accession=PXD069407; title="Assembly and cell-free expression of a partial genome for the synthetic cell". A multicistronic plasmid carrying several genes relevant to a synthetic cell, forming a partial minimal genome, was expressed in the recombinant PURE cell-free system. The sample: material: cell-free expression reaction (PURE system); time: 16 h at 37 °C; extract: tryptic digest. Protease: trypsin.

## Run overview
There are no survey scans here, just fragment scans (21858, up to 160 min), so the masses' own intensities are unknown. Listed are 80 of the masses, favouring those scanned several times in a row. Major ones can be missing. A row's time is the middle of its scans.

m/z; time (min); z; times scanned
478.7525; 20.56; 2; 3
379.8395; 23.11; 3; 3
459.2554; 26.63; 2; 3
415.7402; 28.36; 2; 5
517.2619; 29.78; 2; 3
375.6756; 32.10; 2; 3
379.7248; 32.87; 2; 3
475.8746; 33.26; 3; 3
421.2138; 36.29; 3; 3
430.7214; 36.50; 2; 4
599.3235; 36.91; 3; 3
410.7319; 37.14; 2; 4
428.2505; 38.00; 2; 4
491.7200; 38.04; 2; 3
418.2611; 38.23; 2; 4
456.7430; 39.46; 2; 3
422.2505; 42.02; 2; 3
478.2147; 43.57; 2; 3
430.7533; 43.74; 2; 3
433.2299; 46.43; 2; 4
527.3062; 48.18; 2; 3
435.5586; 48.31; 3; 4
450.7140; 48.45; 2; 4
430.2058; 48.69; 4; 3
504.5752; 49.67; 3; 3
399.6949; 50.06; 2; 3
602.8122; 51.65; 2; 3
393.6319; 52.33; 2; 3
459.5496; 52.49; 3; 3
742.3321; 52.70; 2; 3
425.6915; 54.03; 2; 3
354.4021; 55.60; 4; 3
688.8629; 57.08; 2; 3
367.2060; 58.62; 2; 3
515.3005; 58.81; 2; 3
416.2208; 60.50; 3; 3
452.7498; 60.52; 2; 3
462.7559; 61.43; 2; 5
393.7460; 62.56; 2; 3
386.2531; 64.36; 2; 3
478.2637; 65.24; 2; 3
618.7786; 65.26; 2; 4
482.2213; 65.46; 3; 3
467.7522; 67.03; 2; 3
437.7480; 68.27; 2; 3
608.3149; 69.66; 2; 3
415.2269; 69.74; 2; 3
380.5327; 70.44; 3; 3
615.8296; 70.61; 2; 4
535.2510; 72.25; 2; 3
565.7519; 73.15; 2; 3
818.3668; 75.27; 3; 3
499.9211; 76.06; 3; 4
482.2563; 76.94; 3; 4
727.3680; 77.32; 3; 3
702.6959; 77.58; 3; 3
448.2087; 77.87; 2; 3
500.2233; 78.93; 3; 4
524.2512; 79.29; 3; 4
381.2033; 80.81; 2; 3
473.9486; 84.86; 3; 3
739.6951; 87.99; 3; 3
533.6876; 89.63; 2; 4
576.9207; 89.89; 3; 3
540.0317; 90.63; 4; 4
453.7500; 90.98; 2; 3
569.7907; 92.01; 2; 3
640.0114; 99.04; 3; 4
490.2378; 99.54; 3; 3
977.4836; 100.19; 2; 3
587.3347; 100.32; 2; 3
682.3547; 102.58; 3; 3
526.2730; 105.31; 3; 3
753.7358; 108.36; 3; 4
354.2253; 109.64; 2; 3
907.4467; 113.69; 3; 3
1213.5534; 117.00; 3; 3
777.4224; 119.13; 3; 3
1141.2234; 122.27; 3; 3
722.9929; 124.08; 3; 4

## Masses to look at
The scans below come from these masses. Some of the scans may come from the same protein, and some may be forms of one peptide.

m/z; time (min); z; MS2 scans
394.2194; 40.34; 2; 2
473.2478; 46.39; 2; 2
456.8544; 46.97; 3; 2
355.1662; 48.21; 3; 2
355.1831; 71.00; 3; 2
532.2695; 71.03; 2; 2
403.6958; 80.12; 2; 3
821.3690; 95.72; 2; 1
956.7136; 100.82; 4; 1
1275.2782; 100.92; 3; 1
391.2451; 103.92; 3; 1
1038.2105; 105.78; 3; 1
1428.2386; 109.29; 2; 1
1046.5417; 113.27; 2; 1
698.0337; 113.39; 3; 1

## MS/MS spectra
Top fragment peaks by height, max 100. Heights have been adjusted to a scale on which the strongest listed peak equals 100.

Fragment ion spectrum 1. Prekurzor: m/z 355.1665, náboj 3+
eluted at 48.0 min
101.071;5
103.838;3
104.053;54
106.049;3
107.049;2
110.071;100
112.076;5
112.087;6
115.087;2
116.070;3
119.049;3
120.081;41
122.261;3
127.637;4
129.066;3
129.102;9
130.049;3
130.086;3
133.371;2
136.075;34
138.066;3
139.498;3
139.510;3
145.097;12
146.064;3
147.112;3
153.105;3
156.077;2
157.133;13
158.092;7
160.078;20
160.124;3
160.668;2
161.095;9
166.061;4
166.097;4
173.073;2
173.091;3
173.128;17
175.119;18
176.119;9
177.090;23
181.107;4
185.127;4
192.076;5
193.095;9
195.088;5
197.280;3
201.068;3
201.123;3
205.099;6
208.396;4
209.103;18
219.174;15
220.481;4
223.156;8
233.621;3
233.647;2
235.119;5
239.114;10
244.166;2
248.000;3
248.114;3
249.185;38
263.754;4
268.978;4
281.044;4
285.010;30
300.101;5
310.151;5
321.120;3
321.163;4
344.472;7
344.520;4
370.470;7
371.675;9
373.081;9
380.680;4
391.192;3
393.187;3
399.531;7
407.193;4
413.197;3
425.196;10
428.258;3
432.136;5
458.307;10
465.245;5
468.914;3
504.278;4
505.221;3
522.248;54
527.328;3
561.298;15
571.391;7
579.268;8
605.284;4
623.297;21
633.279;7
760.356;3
Best match: MTAHTPCFR [very high]
Source protein: Serine--tRNA ligase (serS, P0A8L3, Escherichia coli)
Fragment matches:
104.053 → immonium M
110.071 → immonium H
112.087 → immonium R-NH3
120.081 → immonium F
158.092 → y1-NH3
175.119 → y1
205.099 → a2
310.151 → int(TAH)
371.675 → y6-H2O^2
380.680 → y6^2
407.193 → y7-H2O^2
425.196 → y3
505.221 → y4-NH3
522.248 → y4
605.284 → y5-H2O
623.297 → y5
760.356 → y6

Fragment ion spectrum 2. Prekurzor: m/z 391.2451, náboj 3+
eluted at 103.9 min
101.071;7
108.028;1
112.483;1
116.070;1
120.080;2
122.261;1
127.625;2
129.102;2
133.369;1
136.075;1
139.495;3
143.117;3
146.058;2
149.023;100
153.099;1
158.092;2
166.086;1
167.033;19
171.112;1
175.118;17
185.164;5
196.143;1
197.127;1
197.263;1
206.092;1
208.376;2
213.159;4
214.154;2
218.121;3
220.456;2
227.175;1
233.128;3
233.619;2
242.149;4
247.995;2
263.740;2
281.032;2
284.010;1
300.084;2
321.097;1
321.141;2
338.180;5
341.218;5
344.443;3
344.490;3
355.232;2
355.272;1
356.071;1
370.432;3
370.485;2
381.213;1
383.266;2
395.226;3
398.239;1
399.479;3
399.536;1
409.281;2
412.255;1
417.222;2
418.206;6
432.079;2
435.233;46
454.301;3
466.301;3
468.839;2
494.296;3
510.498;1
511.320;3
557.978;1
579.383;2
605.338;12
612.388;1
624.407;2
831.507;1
Best match: VLQLLGLPYR [very high]
Source protein: Serine--tRNA ligase (serS, P0A8L3, Escherichia coli)
Fragment matches:
101.071 → immonium Q
136.075 → immonium Y
158.092 → y1-NH3
175.118 → y1
185.164 → a2
213.159 → b2
218.121 → y3^2
338.180 → y2
341.218 → b3
355.232 → int(LQL)
412.255 → int(QLLG)
417.222 → y3-H2O
418.206 → y3-NH3
435.233 → y3
454.301 → b4
605.338 → y5
624.407 → b6
831.507 → y7

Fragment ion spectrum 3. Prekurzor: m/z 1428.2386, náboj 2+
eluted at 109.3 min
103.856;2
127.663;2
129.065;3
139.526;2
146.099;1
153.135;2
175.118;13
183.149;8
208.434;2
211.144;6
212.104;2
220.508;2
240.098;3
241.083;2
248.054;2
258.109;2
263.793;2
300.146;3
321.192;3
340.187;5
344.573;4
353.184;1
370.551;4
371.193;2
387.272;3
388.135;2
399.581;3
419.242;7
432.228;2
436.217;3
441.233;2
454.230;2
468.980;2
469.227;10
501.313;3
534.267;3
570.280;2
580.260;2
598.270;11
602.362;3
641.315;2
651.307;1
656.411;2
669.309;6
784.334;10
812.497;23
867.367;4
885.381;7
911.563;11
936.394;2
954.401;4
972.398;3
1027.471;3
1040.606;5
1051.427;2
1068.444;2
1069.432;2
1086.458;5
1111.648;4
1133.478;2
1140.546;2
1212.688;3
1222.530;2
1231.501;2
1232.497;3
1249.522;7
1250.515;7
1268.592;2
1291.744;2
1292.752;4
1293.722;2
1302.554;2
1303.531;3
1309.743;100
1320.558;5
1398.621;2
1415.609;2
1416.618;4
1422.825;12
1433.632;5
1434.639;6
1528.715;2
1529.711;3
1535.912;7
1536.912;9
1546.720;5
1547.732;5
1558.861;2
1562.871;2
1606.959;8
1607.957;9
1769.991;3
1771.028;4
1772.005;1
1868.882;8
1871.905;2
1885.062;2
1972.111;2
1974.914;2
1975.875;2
Best match: PLEEEADTSNYALIPTAEVPLTNLVR [very high]
Source protein: Serine--tRNA ligase (serS, P0A8L3, Escherichia coli)
Fragment matches:
175.118 → y1
183.149 → a2
211.144 → b2
340.187 → b3
387.272 → y3
388.135 → int(EEE)
441.233 → a4
469.227 → b4
501.313 → y4
580.260 → b5-H2O
598.270 → b5
602.362 → y5
641.315 → a6
669.309 → b6
784.334 → b7
812.497 → y7
867.367 → b8-H2O
885.381 → b8
911.563 → y8
954.401 → b9-H2O
1040.606 → y9
1068.444 → b10-H2O
1069.432 → b10-NH3
1086.458 → b10
1111.648 → y10
1212.688 → y11
1231.501 → b11-H2O
1232.497 → b11-NH3
1249.522 → b11
1250.515 → b11 13C
1291.744 → y12-H2O
1302.554 → b12-H2O
1303.531 → b12-NH3
1309.743 → y12
1320.558 → b12
1415.609 → b13-H2O
1416.618 → b13-NH3
1422.825 → y13
1433.632 → b13
1434.639 → b13 13C
1528.715 → b14-H2O
1529.711 → b14-NH3
1535.912 → y14
1536.912 → y14 13C
1546.720 → b14
1547.732 → b14 13C
1606.959 → y15
1607.957 → y15 13C
1769.991 → y16

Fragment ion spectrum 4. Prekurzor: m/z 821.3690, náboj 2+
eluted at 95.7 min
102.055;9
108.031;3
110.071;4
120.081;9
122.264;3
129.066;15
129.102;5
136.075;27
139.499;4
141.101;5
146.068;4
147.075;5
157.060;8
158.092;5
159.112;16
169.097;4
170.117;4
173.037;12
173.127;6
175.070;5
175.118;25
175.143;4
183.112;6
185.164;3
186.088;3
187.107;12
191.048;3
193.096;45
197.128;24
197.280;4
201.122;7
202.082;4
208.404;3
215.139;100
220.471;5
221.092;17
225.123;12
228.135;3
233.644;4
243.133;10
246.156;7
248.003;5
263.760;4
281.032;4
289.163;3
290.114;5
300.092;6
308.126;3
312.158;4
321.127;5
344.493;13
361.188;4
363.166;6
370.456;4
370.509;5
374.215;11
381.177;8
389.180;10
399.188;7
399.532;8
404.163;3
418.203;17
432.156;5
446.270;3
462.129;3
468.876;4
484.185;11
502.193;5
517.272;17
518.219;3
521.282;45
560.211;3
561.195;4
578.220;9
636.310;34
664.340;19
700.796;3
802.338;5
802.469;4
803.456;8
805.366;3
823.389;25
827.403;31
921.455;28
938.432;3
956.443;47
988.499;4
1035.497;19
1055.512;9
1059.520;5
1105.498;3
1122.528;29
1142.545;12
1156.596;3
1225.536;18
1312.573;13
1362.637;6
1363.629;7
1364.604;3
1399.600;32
Best match: EISSCSNVWDFQAR [very high]
Source protein: Serine--tRNA ligase (serS, P0A8L3, Escherichia coli)
Fragment matches:
102.055 → a1
120.081 → immonium F
147.075 → int(SS-CO)
157.060 → int(SS-H2O)
158.092 → y1-NH3
173.037 → int(SC-H2O)
173.127 → int(IS-CO)
175.070 → int(SS)
175.118 → y1
183.112 → int(IS-H2O)
191.048 → int(SC)
201.122 → int(IS)
202.082 → int(SN)
215.139 → a2
225.123 → b2-H2O
243.133 → b2
246.156 → y2
312.158 → b3-H2O
374.215 → y3
399.188 → b4-H2O
502.193 → b5-H2O
521.282 → y4
636.310 → y5
802.338 → b8-H2O
805.366 → y6-NH3
921.455 → y7
1035.497 → y8
1105.498 → y9-NH3
1122.528 → y9
1225.536 → y10
1312.573 → y11
1399.600 → y12

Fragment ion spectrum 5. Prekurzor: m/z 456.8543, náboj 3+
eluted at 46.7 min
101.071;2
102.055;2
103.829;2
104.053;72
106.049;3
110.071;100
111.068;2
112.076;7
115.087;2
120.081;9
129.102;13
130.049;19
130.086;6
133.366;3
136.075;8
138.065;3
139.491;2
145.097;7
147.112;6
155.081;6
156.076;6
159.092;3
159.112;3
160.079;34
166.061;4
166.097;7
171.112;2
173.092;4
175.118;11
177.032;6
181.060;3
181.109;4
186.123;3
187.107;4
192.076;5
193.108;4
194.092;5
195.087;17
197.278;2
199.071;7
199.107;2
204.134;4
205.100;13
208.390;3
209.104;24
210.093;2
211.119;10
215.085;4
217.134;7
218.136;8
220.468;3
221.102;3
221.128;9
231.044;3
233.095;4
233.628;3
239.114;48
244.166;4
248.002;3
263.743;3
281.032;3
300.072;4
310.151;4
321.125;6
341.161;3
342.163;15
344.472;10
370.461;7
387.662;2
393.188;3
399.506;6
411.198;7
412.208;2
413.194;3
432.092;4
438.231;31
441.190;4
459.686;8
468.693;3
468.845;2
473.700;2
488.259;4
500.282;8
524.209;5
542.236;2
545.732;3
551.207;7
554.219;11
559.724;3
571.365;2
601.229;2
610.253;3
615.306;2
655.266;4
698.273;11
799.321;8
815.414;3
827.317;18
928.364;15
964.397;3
Best match: unassigned

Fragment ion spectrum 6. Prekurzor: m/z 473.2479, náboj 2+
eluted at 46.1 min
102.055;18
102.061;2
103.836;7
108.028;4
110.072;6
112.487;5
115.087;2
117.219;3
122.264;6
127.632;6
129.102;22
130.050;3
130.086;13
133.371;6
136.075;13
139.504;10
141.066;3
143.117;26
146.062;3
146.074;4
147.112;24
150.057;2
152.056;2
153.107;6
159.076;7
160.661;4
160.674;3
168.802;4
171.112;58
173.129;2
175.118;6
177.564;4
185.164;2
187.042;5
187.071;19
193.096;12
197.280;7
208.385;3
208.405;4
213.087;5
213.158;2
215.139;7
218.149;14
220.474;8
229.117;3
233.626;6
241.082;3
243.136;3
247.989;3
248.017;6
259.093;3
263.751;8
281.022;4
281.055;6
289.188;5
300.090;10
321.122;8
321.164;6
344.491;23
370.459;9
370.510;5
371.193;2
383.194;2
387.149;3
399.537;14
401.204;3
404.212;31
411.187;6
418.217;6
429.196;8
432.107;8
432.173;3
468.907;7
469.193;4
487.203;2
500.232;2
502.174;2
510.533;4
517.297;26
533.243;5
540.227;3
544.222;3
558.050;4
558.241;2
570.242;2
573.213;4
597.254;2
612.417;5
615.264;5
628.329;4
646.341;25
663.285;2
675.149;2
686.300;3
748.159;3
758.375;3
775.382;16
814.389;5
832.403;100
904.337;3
Best match: LGEELDAAK [very high]
Source protein: Serine--tRNA ligase (serS, P0A8L3, Escherichia coli)
Fragment matches:
102.055 → immonium E
129.102 → y1-H2O
130.086 → y1-NH3
143.117 → a2
147.112 → y1
159.076 → int(GE-CO)
171.112 → b2
187.071 → int(GE)
218.149 → y2
229.117 → int(LD)
241.082 → int(EE-H2O)
259.093 → int(EE)
289.188 → y3
371.193 → int(LDAA)
401.204 → a4
404.212 → y4
411.187 → b4-H2O
429.196 → b4
487.203 → int(EELD)
517.297 → y5
628.329 → y6-H2O
646.341 → y6
775.382 → y7
814.389 → y8-H2O
832.403 → y8

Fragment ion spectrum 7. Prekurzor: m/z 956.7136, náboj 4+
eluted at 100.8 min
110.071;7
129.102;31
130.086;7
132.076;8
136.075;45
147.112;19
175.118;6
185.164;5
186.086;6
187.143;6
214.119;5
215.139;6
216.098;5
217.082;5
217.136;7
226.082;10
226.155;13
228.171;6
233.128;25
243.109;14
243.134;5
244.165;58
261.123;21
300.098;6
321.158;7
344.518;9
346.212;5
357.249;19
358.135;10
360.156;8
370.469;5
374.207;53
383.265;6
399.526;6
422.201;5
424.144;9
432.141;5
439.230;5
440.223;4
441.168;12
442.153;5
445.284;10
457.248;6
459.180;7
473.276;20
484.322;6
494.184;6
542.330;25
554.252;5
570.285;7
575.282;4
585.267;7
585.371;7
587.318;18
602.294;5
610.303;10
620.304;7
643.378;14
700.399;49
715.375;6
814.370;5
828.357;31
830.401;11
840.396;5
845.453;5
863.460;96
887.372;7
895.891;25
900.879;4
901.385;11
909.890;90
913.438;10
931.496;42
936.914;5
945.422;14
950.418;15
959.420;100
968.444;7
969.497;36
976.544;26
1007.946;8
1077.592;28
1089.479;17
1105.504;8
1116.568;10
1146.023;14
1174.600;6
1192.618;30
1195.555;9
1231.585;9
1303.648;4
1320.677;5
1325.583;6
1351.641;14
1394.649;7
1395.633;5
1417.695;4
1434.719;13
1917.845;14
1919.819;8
Best match: MLDLHTEQHGYSENYVPYLVNQDTLYGTGQLPK [very high]
Source protein: Serine--tRNA ligase (serS, P0A8L3, Escherichia coli)
Fragment matches:
110.071 → immonium H
129.102 → y1-H2O
130.086 → y1-NH3
136.075 → immonium Y
147.112 → y1
186.086 → int(GQ)
187.143 → int(TL-CO)
214.119 → int(VN)
215.139 → int(TL)
216.098 → int(GTG)
217.082 → int(SE)
217.136 → a2
226.155 → y2-H2O
233.128 → int(PY-CO)
243.109 → int(NQ)
244.165 → y2
261.123 → int(PY)
357.249 → y3
358.135 → int(NQD)
360.156 → b3
374.207 → int(PYL)
459.180 → int(NQDT)
473.276 → int(VPYL)
494.184 → int(YSEN)
542.330 → y5
587.318 → int(PYLVN)
610.303 → b5
643.378 → y6
700.399 → y7
715.375 → int(PYLVNQ)
828.357 → b14^2
840.396 → b7
845.453 → y8-H2O
863.460 → y8
900.879 → b15-H2O^2
901.385 → b15-NH3^2
909.890 → b15^2
950.418 → b16-H2O^2
959.420 → b16^2
968.444 → b8
976.544 → y9
1007.946 → b17^2
1077.592 → y10
1089.479 → b18^2
1105.504 → b9
1146.023 → b19^2
1174.600 → y11-H2O
1192.618 → y11
1195.555 → b20^2
1231.585 → y32^3
1303.648 → y12-NH3
1320.677 → y12
1325.583 → b11
1351.641 → y24-NH3^2
1417.695 → y13-NH3
1434.719 → y13
1917.845 → b16

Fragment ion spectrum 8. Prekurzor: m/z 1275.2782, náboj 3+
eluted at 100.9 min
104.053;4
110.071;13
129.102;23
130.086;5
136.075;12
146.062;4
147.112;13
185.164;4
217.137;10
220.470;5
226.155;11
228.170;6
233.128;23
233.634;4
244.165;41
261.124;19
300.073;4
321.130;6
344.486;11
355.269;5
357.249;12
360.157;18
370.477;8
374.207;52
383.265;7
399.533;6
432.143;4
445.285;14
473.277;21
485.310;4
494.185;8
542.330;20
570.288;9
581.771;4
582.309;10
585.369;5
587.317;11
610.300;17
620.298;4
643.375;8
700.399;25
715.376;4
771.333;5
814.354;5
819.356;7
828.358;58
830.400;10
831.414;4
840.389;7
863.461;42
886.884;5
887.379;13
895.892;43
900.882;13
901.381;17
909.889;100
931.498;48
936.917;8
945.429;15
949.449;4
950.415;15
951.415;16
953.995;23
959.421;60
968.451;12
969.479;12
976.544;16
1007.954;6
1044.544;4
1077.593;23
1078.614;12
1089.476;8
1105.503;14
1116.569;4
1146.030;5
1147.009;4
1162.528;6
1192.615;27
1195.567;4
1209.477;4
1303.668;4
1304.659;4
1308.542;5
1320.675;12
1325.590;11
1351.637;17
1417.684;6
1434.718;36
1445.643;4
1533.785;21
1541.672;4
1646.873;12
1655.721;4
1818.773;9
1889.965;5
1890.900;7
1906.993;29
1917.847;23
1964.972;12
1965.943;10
Same neutral mass as scan 7, at another charge and at about the same time. Shared peaks include that scan's y6, y7, y8, y9, y10, y11, y12 and y13.
Best match: MLDLHTEQHGYSENYVPYLVNQDTLYGTGQLPK [very high]
Source protein: Serine--tRNA ligase (serS, P0A8L3, Escherichia coli)
Fragment matches:
104.053 → immonium M
110.071 → immonium H
129.102 → y1-H2O
130.086 → y1-NH3
136.075 → immonium Y
147.112 → y1
217.137 → a2
226.155 → y2-H2O
233.128 → int(PY-CO)
244.165 → y2
261.124 → int(PY)
357.249 → y3
360.157 → b3
374.207 → int(PYL)
473.277 → int(VPYL)
485.310 → y4
494.185 → int(YSEN)
542.330 → y5
581.771 → b10^2
582.309 → a5
587.317 → int(PYLVN)
610.300 → b5
643.375 → y6
700.399 → y7
715.376 → int(PYLVNQ)
771.333 → b13^2
819.356 → b14-H2O^2
828.358 → b14^2
840.389 → b7
863.461 → y8
900.882 → b15-H2O^2
901.381 → b15-NH3^2
909.889 → b15^2
950.415 → b16-H2O^2
951.415 → b8-NH3
953.995 → y17^2
959.421 → b16^2
968.451 → b8
976.544 → y9
1007.954 → b17^2
1077.593 → y10
1089.476 → b18^2
1105.503 → b9
1146.030 → b19^2
1162.528 → b10
1192.615 → y11
1195.567 → b20^2
1303.668 → y12-NH3
1320.675 → y12
1325.590 → b11
1351.637 → y24-NH3^2
1417.684 → y13-NH3
1434.718 → y13
1533.785 → y14
1541.672 → b13
1646.873 → y15
1655.721 → b14
1818.773 → b15
1889.965 → y17-NH3
1906.993 → y17
1917.847 → b16

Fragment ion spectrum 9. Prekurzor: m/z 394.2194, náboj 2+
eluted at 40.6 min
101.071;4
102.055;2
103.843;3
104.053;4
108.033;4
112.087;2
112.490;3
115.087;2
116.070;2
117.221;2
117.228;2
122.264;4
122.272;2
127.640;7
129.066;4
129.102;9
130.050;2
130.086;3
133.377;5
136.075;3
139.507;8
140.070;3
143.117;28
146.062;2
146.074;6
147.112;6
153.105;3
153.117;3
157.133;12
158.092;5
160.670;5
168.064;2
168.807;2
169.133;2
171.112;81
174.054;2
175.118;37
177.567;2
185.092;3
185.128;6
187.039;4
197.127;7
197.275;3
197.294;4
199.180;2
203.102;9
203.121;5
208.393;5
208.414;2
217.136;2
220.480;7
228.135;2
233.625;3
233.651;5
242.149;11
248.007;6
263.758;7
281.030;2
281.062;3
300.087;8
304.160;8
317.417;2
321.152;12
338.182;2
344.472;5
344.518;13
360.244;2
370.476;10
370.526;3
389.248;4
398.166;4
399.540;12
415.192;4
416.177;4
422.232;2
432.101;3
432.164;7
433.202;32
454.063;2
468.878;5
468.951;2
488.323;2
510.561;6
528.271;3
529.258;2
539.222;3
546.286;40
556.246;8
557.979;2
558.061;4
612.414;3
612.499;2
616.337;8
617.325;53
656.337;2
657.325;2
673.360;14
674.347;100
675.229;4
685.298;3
Best match: LGALEER [very high]
Source protein: Serine--tRNA ligase (serS, P0A8L3, Escherichia coli)
Fragment matches:
101.071 → int(GA-CO)
102.055 → immonium E
112.087 → immonium R-NH3
129.066 → int(GA)
143.117 → a2
157.133 → int(AL-CO)
158.092 → y1-NH3
171.112 → b2
175.118 → y1
185.128 → int(AL)
242.149 → b3
304.160 → y2
415.192 → y3-H2O
416.177 → y3-NH3
433.202 → y3
528.271 → y4-H2O
529.258 → y4-NH3
546.286 → y4
617.325 → y5
656.337 → y6-H2O
674.347 → y6

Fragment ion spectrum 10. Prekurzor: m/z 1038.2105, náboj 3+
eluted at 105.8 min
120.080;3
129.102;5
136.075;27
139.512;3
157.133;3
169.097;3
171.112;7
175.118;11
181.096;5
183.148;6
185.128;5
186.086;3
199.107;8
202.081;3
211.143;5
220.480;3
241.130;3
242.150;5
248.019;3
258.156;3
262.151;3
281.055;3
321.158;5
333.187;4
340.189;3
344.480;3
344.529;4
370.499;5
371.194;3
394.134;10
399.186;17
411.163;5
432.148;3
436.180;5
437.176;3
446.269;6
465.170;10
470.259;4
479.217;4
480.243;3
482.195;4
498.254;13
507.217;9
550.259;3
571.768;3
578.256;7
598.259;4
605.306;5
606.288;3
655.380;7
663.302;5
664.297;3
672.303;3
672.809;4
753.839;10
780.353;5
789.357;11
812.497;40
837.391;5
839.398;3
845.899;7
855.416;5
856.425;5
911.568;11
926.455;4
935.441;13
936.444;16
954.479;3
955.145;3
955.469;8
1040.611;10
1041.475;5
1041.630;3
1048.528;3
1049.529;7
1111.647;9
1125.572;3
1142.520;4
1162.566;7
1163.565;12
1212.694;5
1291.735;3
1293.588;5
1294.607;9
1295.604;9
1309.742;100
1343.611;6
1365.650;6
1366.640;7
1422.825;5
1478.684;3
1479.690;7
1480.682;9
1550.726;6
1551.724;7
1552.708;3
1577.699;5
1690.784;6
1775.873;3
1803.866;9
Relative to scan 3, the neutral mass is about 257.15 Da heavier. The peaks in common include that scan's y1, y7, y8, y9, y10, y11, y12 and y13. Moved by the same mass: scan 3's b5 to 855.416 (b7 here), b6 to 926.455 (b8 here), b7 to 1041.475 (b9 here), b8 to 1142.520 (b10 here), b10 to 1343.611 (b12 here).
Best match: TRPLEEEADTSNYALIPTAEVPLTNLVR [very high]
Source protein: Serine--tRNA ligase (serS, P0A8L3, Escherichia coli)
Fragment matches:
136.075 → immonium Y
157.133 → int(AL-CO)
171.112 → int(PT-CO)
175.118 → y1
181.096 → int(PT-H2O)
183.148 → int(PL-CO)
185.128 → int(AL)
199.107 → int(PT)
202.081 → int(SN)
211.143 → int(PL)
241.130 → b2-NH3
258.156 → b2
399.186 → int(PTAE)
436.180 → int(SNYA)
498.254 → int(PTAEV)
571.768 → b10^2
606.288 → b11-H2O^2
655.380 → y12^2
663.302 → b12-H2O^2
672.303 → b12^2
672.809 → b12^2 13C
753.839 → b13^2
780.353 → b14-H2O^2
789.357 → b14^2
812.497 → y7
837.391 → b15-NH3^2
845.899 → b15^2
855.416 → b7
856.425 → b7 13C
911.568 → y8
926.455 → b8
1040.611 → y9
1041.475 → b9
1111.647 → y10
1142.520 → b10
1212.694 → y11
1291.735 → y12-H2O
1309.742 → y12
1343.611 → b12
1422.825 → y13
1577.699 → b14
1690.784 → b15
1775.873 → a16
1803.866 → b16

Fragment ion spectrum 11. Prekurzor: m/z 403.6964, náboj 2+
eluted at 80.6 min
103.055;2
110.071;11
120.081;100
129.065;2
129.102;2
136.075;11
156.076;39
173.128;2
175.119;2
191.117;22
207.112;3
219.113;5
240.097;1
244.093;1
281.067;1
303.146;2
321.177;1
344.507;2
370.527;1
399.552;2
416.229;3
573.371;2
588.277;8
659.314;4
Best match: FAGDLFH [very high]
Source protein: Serine--tRNA ligase (serS, P0A8L3, Escherichia coli)
Fragment matches:
110.071 → immonium H
120.081 → immonium F
129.065 → int(AG)
156.076 → y1
191.117 → a2
219.113 → b2
244.093 → int(AGD)
303.146 → y2
416.229 → y3
588.277 → y5
659.314 → y6

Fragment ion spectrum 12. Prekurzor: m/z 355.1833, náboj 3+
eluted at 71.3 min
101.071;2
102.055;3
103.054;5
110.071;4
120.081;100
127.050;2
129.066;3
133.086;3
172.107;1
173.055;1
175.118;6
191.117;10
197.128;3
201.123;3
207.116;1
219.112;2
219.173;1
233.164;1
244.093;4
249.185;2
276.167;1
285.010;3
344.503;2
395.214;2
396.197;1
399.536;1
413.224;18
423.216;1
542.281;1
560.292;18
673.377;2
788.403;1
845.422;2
Against scan 11, this peptide measures about 257.15 Da heavier. The peaks in common include that scan's b2. Moved by the same mass: that scan's y1 to 413.224 (y3 here), y2 to 560.292 (y4 here), y3 to 673.377 (y5 here), y5 to 845.422 (y7 here).
Best match: FAGDLFHTR [very high]
Source protein: Serine--tRNA ligase (serS, P0A8L3, Escherichia coli)
Fragment matches:
101.071 → int(AG-CO)
110.071 → immonium H
120.081 → immonium F
129.066 → int(AG)
173.055 → int(GD)
175.118 → y1
191.117 → a2
207.116 → y3^2
219.112 → b2
244.093 → int(AGD)
276.167 → y2
395.214 → y3-H2O
396.197 → y3-NH3
413.224 → y3
423.216 → y7^2
542.281 → y4-H2O
560.292 → y4
673.377 → y5
788.403 → y6
845.422 → y7

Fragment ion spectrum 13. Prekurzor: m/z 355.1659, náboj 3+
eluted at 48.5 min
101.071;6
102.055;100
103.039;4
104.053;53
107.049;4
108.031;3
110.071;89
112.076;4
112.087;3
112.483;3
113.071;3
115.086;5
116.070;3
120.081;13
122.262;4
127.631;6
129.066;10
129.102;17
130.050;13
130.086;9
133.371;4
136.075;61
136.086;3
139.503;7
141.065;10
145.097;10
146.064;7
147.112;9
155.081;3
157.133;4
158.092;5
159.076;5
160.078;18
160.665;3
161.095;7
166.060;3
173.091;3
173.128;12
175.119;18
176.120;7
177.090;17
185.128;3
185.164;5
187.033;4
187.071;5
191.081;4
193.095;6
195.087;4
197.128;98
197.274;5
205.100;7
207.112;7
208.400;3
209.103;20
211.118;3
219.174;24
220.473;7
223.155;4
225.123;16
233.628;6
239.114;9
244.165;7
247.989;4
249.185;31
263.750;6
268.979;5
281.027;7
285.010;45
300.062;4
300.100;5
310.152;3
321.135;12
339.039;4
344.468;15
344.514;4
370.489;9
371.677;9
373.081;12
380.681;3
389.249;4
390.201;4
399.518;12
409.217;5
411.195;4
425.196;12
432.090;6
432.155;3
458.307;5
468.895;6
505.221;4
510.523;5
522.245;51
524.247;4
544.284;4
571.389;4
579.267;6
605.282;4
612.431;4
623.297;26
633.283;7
The same precursor as scan 1. Recurring here: scan 1's y1, y3, y4, y5 and y6^2.
Best match: MTAHTPCFR [very high]
Source protein: Serine--tRNA ligase (serS, P0A8L3, Escherichia coli)
Fragment matches:
104.053 → immonium M
110.071 → immonium H
112.087 → immonium R-NH3
120.081 → immonium F
158.092 → y1-NH3
175.119 → y1
205.100 → a2
310.152 → int(TAH)
371.677 → y6-H2O^2
380.681 → y6^2
411.195 → int(TAHT)
425.196 → y3
505.221 → y4-NH3
522.245 → y4
605.282 → y5-H2O
623.297 → y5

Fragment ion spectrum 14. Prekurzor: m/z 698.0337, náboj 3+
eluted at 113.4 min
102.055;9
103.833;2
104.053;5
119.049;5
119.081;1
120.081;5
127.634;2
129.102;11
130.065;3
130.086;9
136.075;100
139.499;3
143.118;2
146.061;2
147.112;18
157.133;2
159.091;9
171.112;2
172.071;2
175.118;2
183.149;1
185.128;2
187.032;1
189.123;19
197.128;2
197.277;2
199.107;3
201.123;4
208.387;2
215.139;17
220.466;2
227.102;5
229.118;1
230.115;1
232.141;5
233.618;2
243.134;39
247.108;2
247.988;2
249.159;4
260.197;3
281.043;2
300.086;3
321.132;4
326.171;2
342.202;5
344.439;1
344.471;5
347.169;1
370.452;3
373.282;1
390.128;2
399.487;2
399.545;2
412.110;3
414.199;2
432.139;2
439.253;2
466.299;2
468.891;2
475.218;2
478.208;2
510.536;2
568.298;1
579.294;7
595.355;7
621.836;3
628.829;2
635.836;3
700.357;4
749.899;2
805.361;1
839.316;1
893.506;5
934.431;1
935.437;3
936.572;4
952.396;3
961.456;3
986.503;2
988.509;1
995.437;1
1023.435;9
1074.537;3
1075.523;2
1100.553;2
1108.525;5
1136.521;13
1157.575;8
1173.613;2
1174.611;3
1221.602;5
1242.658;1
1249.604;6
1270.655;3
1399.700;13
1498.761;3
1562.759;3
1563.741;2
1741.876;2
Best match: IEVPEVLRPYMNGLEYIG [high]
Source protein: Serine--tRNA ligase (serS, P0A8L3, Escherichia coli)
Fragment matches:
102.055 → immonium E
104.053 → immonium M
136.075 → immonium Y
171.112 → y2-H2O
189.123 → y2
215.139 → a2
243.134 → b2
326.171 → int(EVP)
342.202 → b3
414.199 → int(NGLE)
439.253 → b4
568.298 → b5
595.355 → int(PEVLR)
1498.761 → b13

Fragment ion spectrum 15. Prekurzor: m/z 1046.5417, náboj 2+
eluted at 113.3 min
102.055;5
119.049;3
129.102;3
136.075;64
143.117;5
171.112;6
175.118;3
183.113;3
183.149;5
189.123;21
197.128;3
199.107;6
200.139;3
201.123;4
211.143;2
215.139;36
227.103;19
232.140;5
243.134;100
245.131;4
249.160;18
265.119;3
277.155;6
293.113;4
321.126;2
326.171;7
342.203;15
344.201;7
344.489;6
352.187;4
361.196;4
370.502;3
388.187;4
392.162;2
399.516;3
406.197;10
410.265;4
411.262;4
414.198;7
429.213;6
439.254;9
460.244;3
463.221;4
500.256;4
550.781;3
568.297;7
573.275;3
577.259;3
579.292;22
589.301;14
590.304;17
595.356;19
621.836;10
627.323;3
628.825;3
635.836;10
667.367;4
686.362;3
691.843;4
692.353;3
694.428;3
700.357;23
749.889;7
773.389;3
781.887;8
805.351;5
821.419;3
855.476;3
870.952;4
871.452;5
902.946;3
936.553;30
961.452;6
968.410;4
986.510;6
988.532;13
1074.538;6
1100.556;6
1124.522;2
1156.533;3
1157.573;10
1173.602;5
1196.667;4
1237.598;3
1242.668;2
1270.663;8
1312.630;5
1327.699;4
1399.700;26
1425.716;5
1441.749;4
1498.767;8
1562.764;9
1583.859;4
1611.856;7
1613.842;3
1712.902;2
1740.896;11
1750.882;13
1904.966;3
The same neutral mass as scan 14, at another charge and at about the same time. Shared peaks include scan 14's b2, b3, b4, b5, b13 and y2.
Best match: IEVPEVLRPYMNGLEYIG [very high]
Source protein: Serine--tRNA ligase (serS, P0A8L3, Escherichia coli)
Fragment matches:
102.055 → immonium E
136.075 → immonium Y
171.112 → y2-H2O
189.123 → y2
197.128 → int(VP)
199.107 → int(PE-CO)
215.139 → a2
227.103 → int(PE)
243.134 → b2
249.160 → int(YI-CO)
265.119 → int(EY-CO)
277.155 → int(YI)
293.113 → int(EY)
326.171 → int(EVP)
342.203 → b3
352.187 → y3
388.187 → int(LEY-H2O)
392.162 → int(PYM)
406.197 → int(LEY)
411.262 → a4
414.198 → int(NGLE)
439.254 → b4
463.221 → y4-H2O
568.297 → b5
595.356 → int(PEVLR)
667.367 → b6
749.889 → b13^2
870.952 → b15^2
871.452 → b15^2 13C
936.553 → b8
1156.533 → y10
1196.667 → b10
1312.630 → y11
1327.699 → b11
1425.716 → y12
1441.749 → b12
1498.767 → b13
1583.859 → a14
1611.856 → b14
1712.902 → a15
1740.896 → b15
1750.882 → y15

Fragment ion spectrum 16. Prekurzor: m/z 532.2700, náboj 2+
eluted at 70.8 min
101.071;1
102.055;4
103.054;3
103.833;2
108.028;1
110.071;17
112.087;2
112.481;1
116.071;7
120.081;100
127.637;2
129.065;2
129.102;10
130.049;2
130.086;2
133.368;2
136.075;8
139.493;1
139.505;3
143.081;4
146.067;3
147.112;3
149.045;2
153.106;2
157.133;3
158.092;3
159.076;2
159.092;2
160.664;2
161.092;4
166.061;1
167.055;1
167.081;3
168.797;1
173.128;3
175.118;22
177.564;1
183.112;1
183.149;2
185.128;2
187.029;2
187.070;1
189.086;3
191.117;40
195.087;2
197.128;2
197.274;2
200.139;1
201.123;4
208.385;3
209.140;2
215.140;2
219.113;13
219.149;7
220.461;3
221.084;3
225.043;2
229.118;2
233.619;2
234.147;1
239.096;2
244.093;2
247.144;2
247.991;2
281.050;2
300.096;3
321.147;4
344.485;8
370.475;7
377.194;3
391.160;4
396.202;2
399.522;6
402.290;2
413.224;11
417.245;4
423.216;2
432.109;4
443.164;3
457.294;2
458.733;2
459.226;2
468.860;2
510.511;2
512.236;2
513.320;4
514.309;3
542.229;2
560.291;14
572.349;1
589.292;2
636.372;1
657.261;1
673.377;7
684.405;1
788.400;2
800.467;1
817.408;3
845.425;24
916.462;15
The same neutral mass as scan 12, in a different charge state and at about the same time. The peaks in common include scan 12's b2, y1, y3, y4, y5, y6, y7 and y7^2.
Best match: FAGDLFHTR [very high]
Source protein: Serine--tRNA ligase (serS, P0A8L3, Escherichia coli)
Fragment matches:
101.071 → int(AG-CO)
110.071 → immonium H
112.087 → immonium R-NH3
120.081 → immonium F
129.065 → int(AG)
158.092 → y1-NH3
175.118 → y1
191.117 → a2
201.123 → int(DL-CO)
219.113 → b2
229.118 → int(DL)
244.093 → int(AGD)
391.160 → b4
396.202 → y3-NH3
413.224 → y3
423.216 → y7^2
458.733 → y8^2
560.291 → y4
673.377 → y5
788.400 → y6
845.425 → y7
916.462 → y8

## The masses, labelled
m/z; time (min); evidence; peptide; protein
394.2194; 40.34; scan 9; LGALEER; serS
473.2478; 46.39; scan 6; LGEELDAAK; serS
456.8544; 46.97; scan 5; not assigned; -
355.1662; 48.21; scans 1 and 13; MTAHTPCFR; serS
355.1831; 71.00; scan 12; FAGDLFHTR; serS
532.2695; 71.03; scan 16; FAGDLFHTR; serS
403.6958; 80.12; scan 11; FAGDLFH; serS
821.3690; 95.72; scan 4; EISSCSNVWDFQAR; serS
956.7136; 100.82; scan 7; MLDLHTEQHGYSENYVPYLVNQDTLYGTGQLPK; serS
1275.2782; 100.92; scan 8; MLDLHTEQHGYSENYVPYLVNQDTLYGTGQLPK; serS
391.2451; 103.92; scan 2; VLQLLGLPYR; serS
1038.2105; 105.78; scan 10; TRPLEEEADTSNYALIPTAEVPLTNLVR; serS
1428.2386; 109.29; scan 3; PLEEEADTSNYALIPTAEVPLTNLVR; serS
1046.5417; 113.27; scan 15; IEVPEVLRPYMNGLEYIG; serS
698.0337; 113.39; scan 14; IEVPEVLRPYMNGLEYIG; serS

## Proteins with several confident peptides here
- Scans 1, 2, 3, 4, 6, 7, 8, 9, 10, 11, 12, 13, 14, 15 and 16: 11 peptides of Serine--tRNA ligase (serS, P0A8L3, Escherichia coli). These scans cover residues 30-36, 78-86, 180-247, 260-268, 315-324, 355-368 and 413-430 of its 430 residues.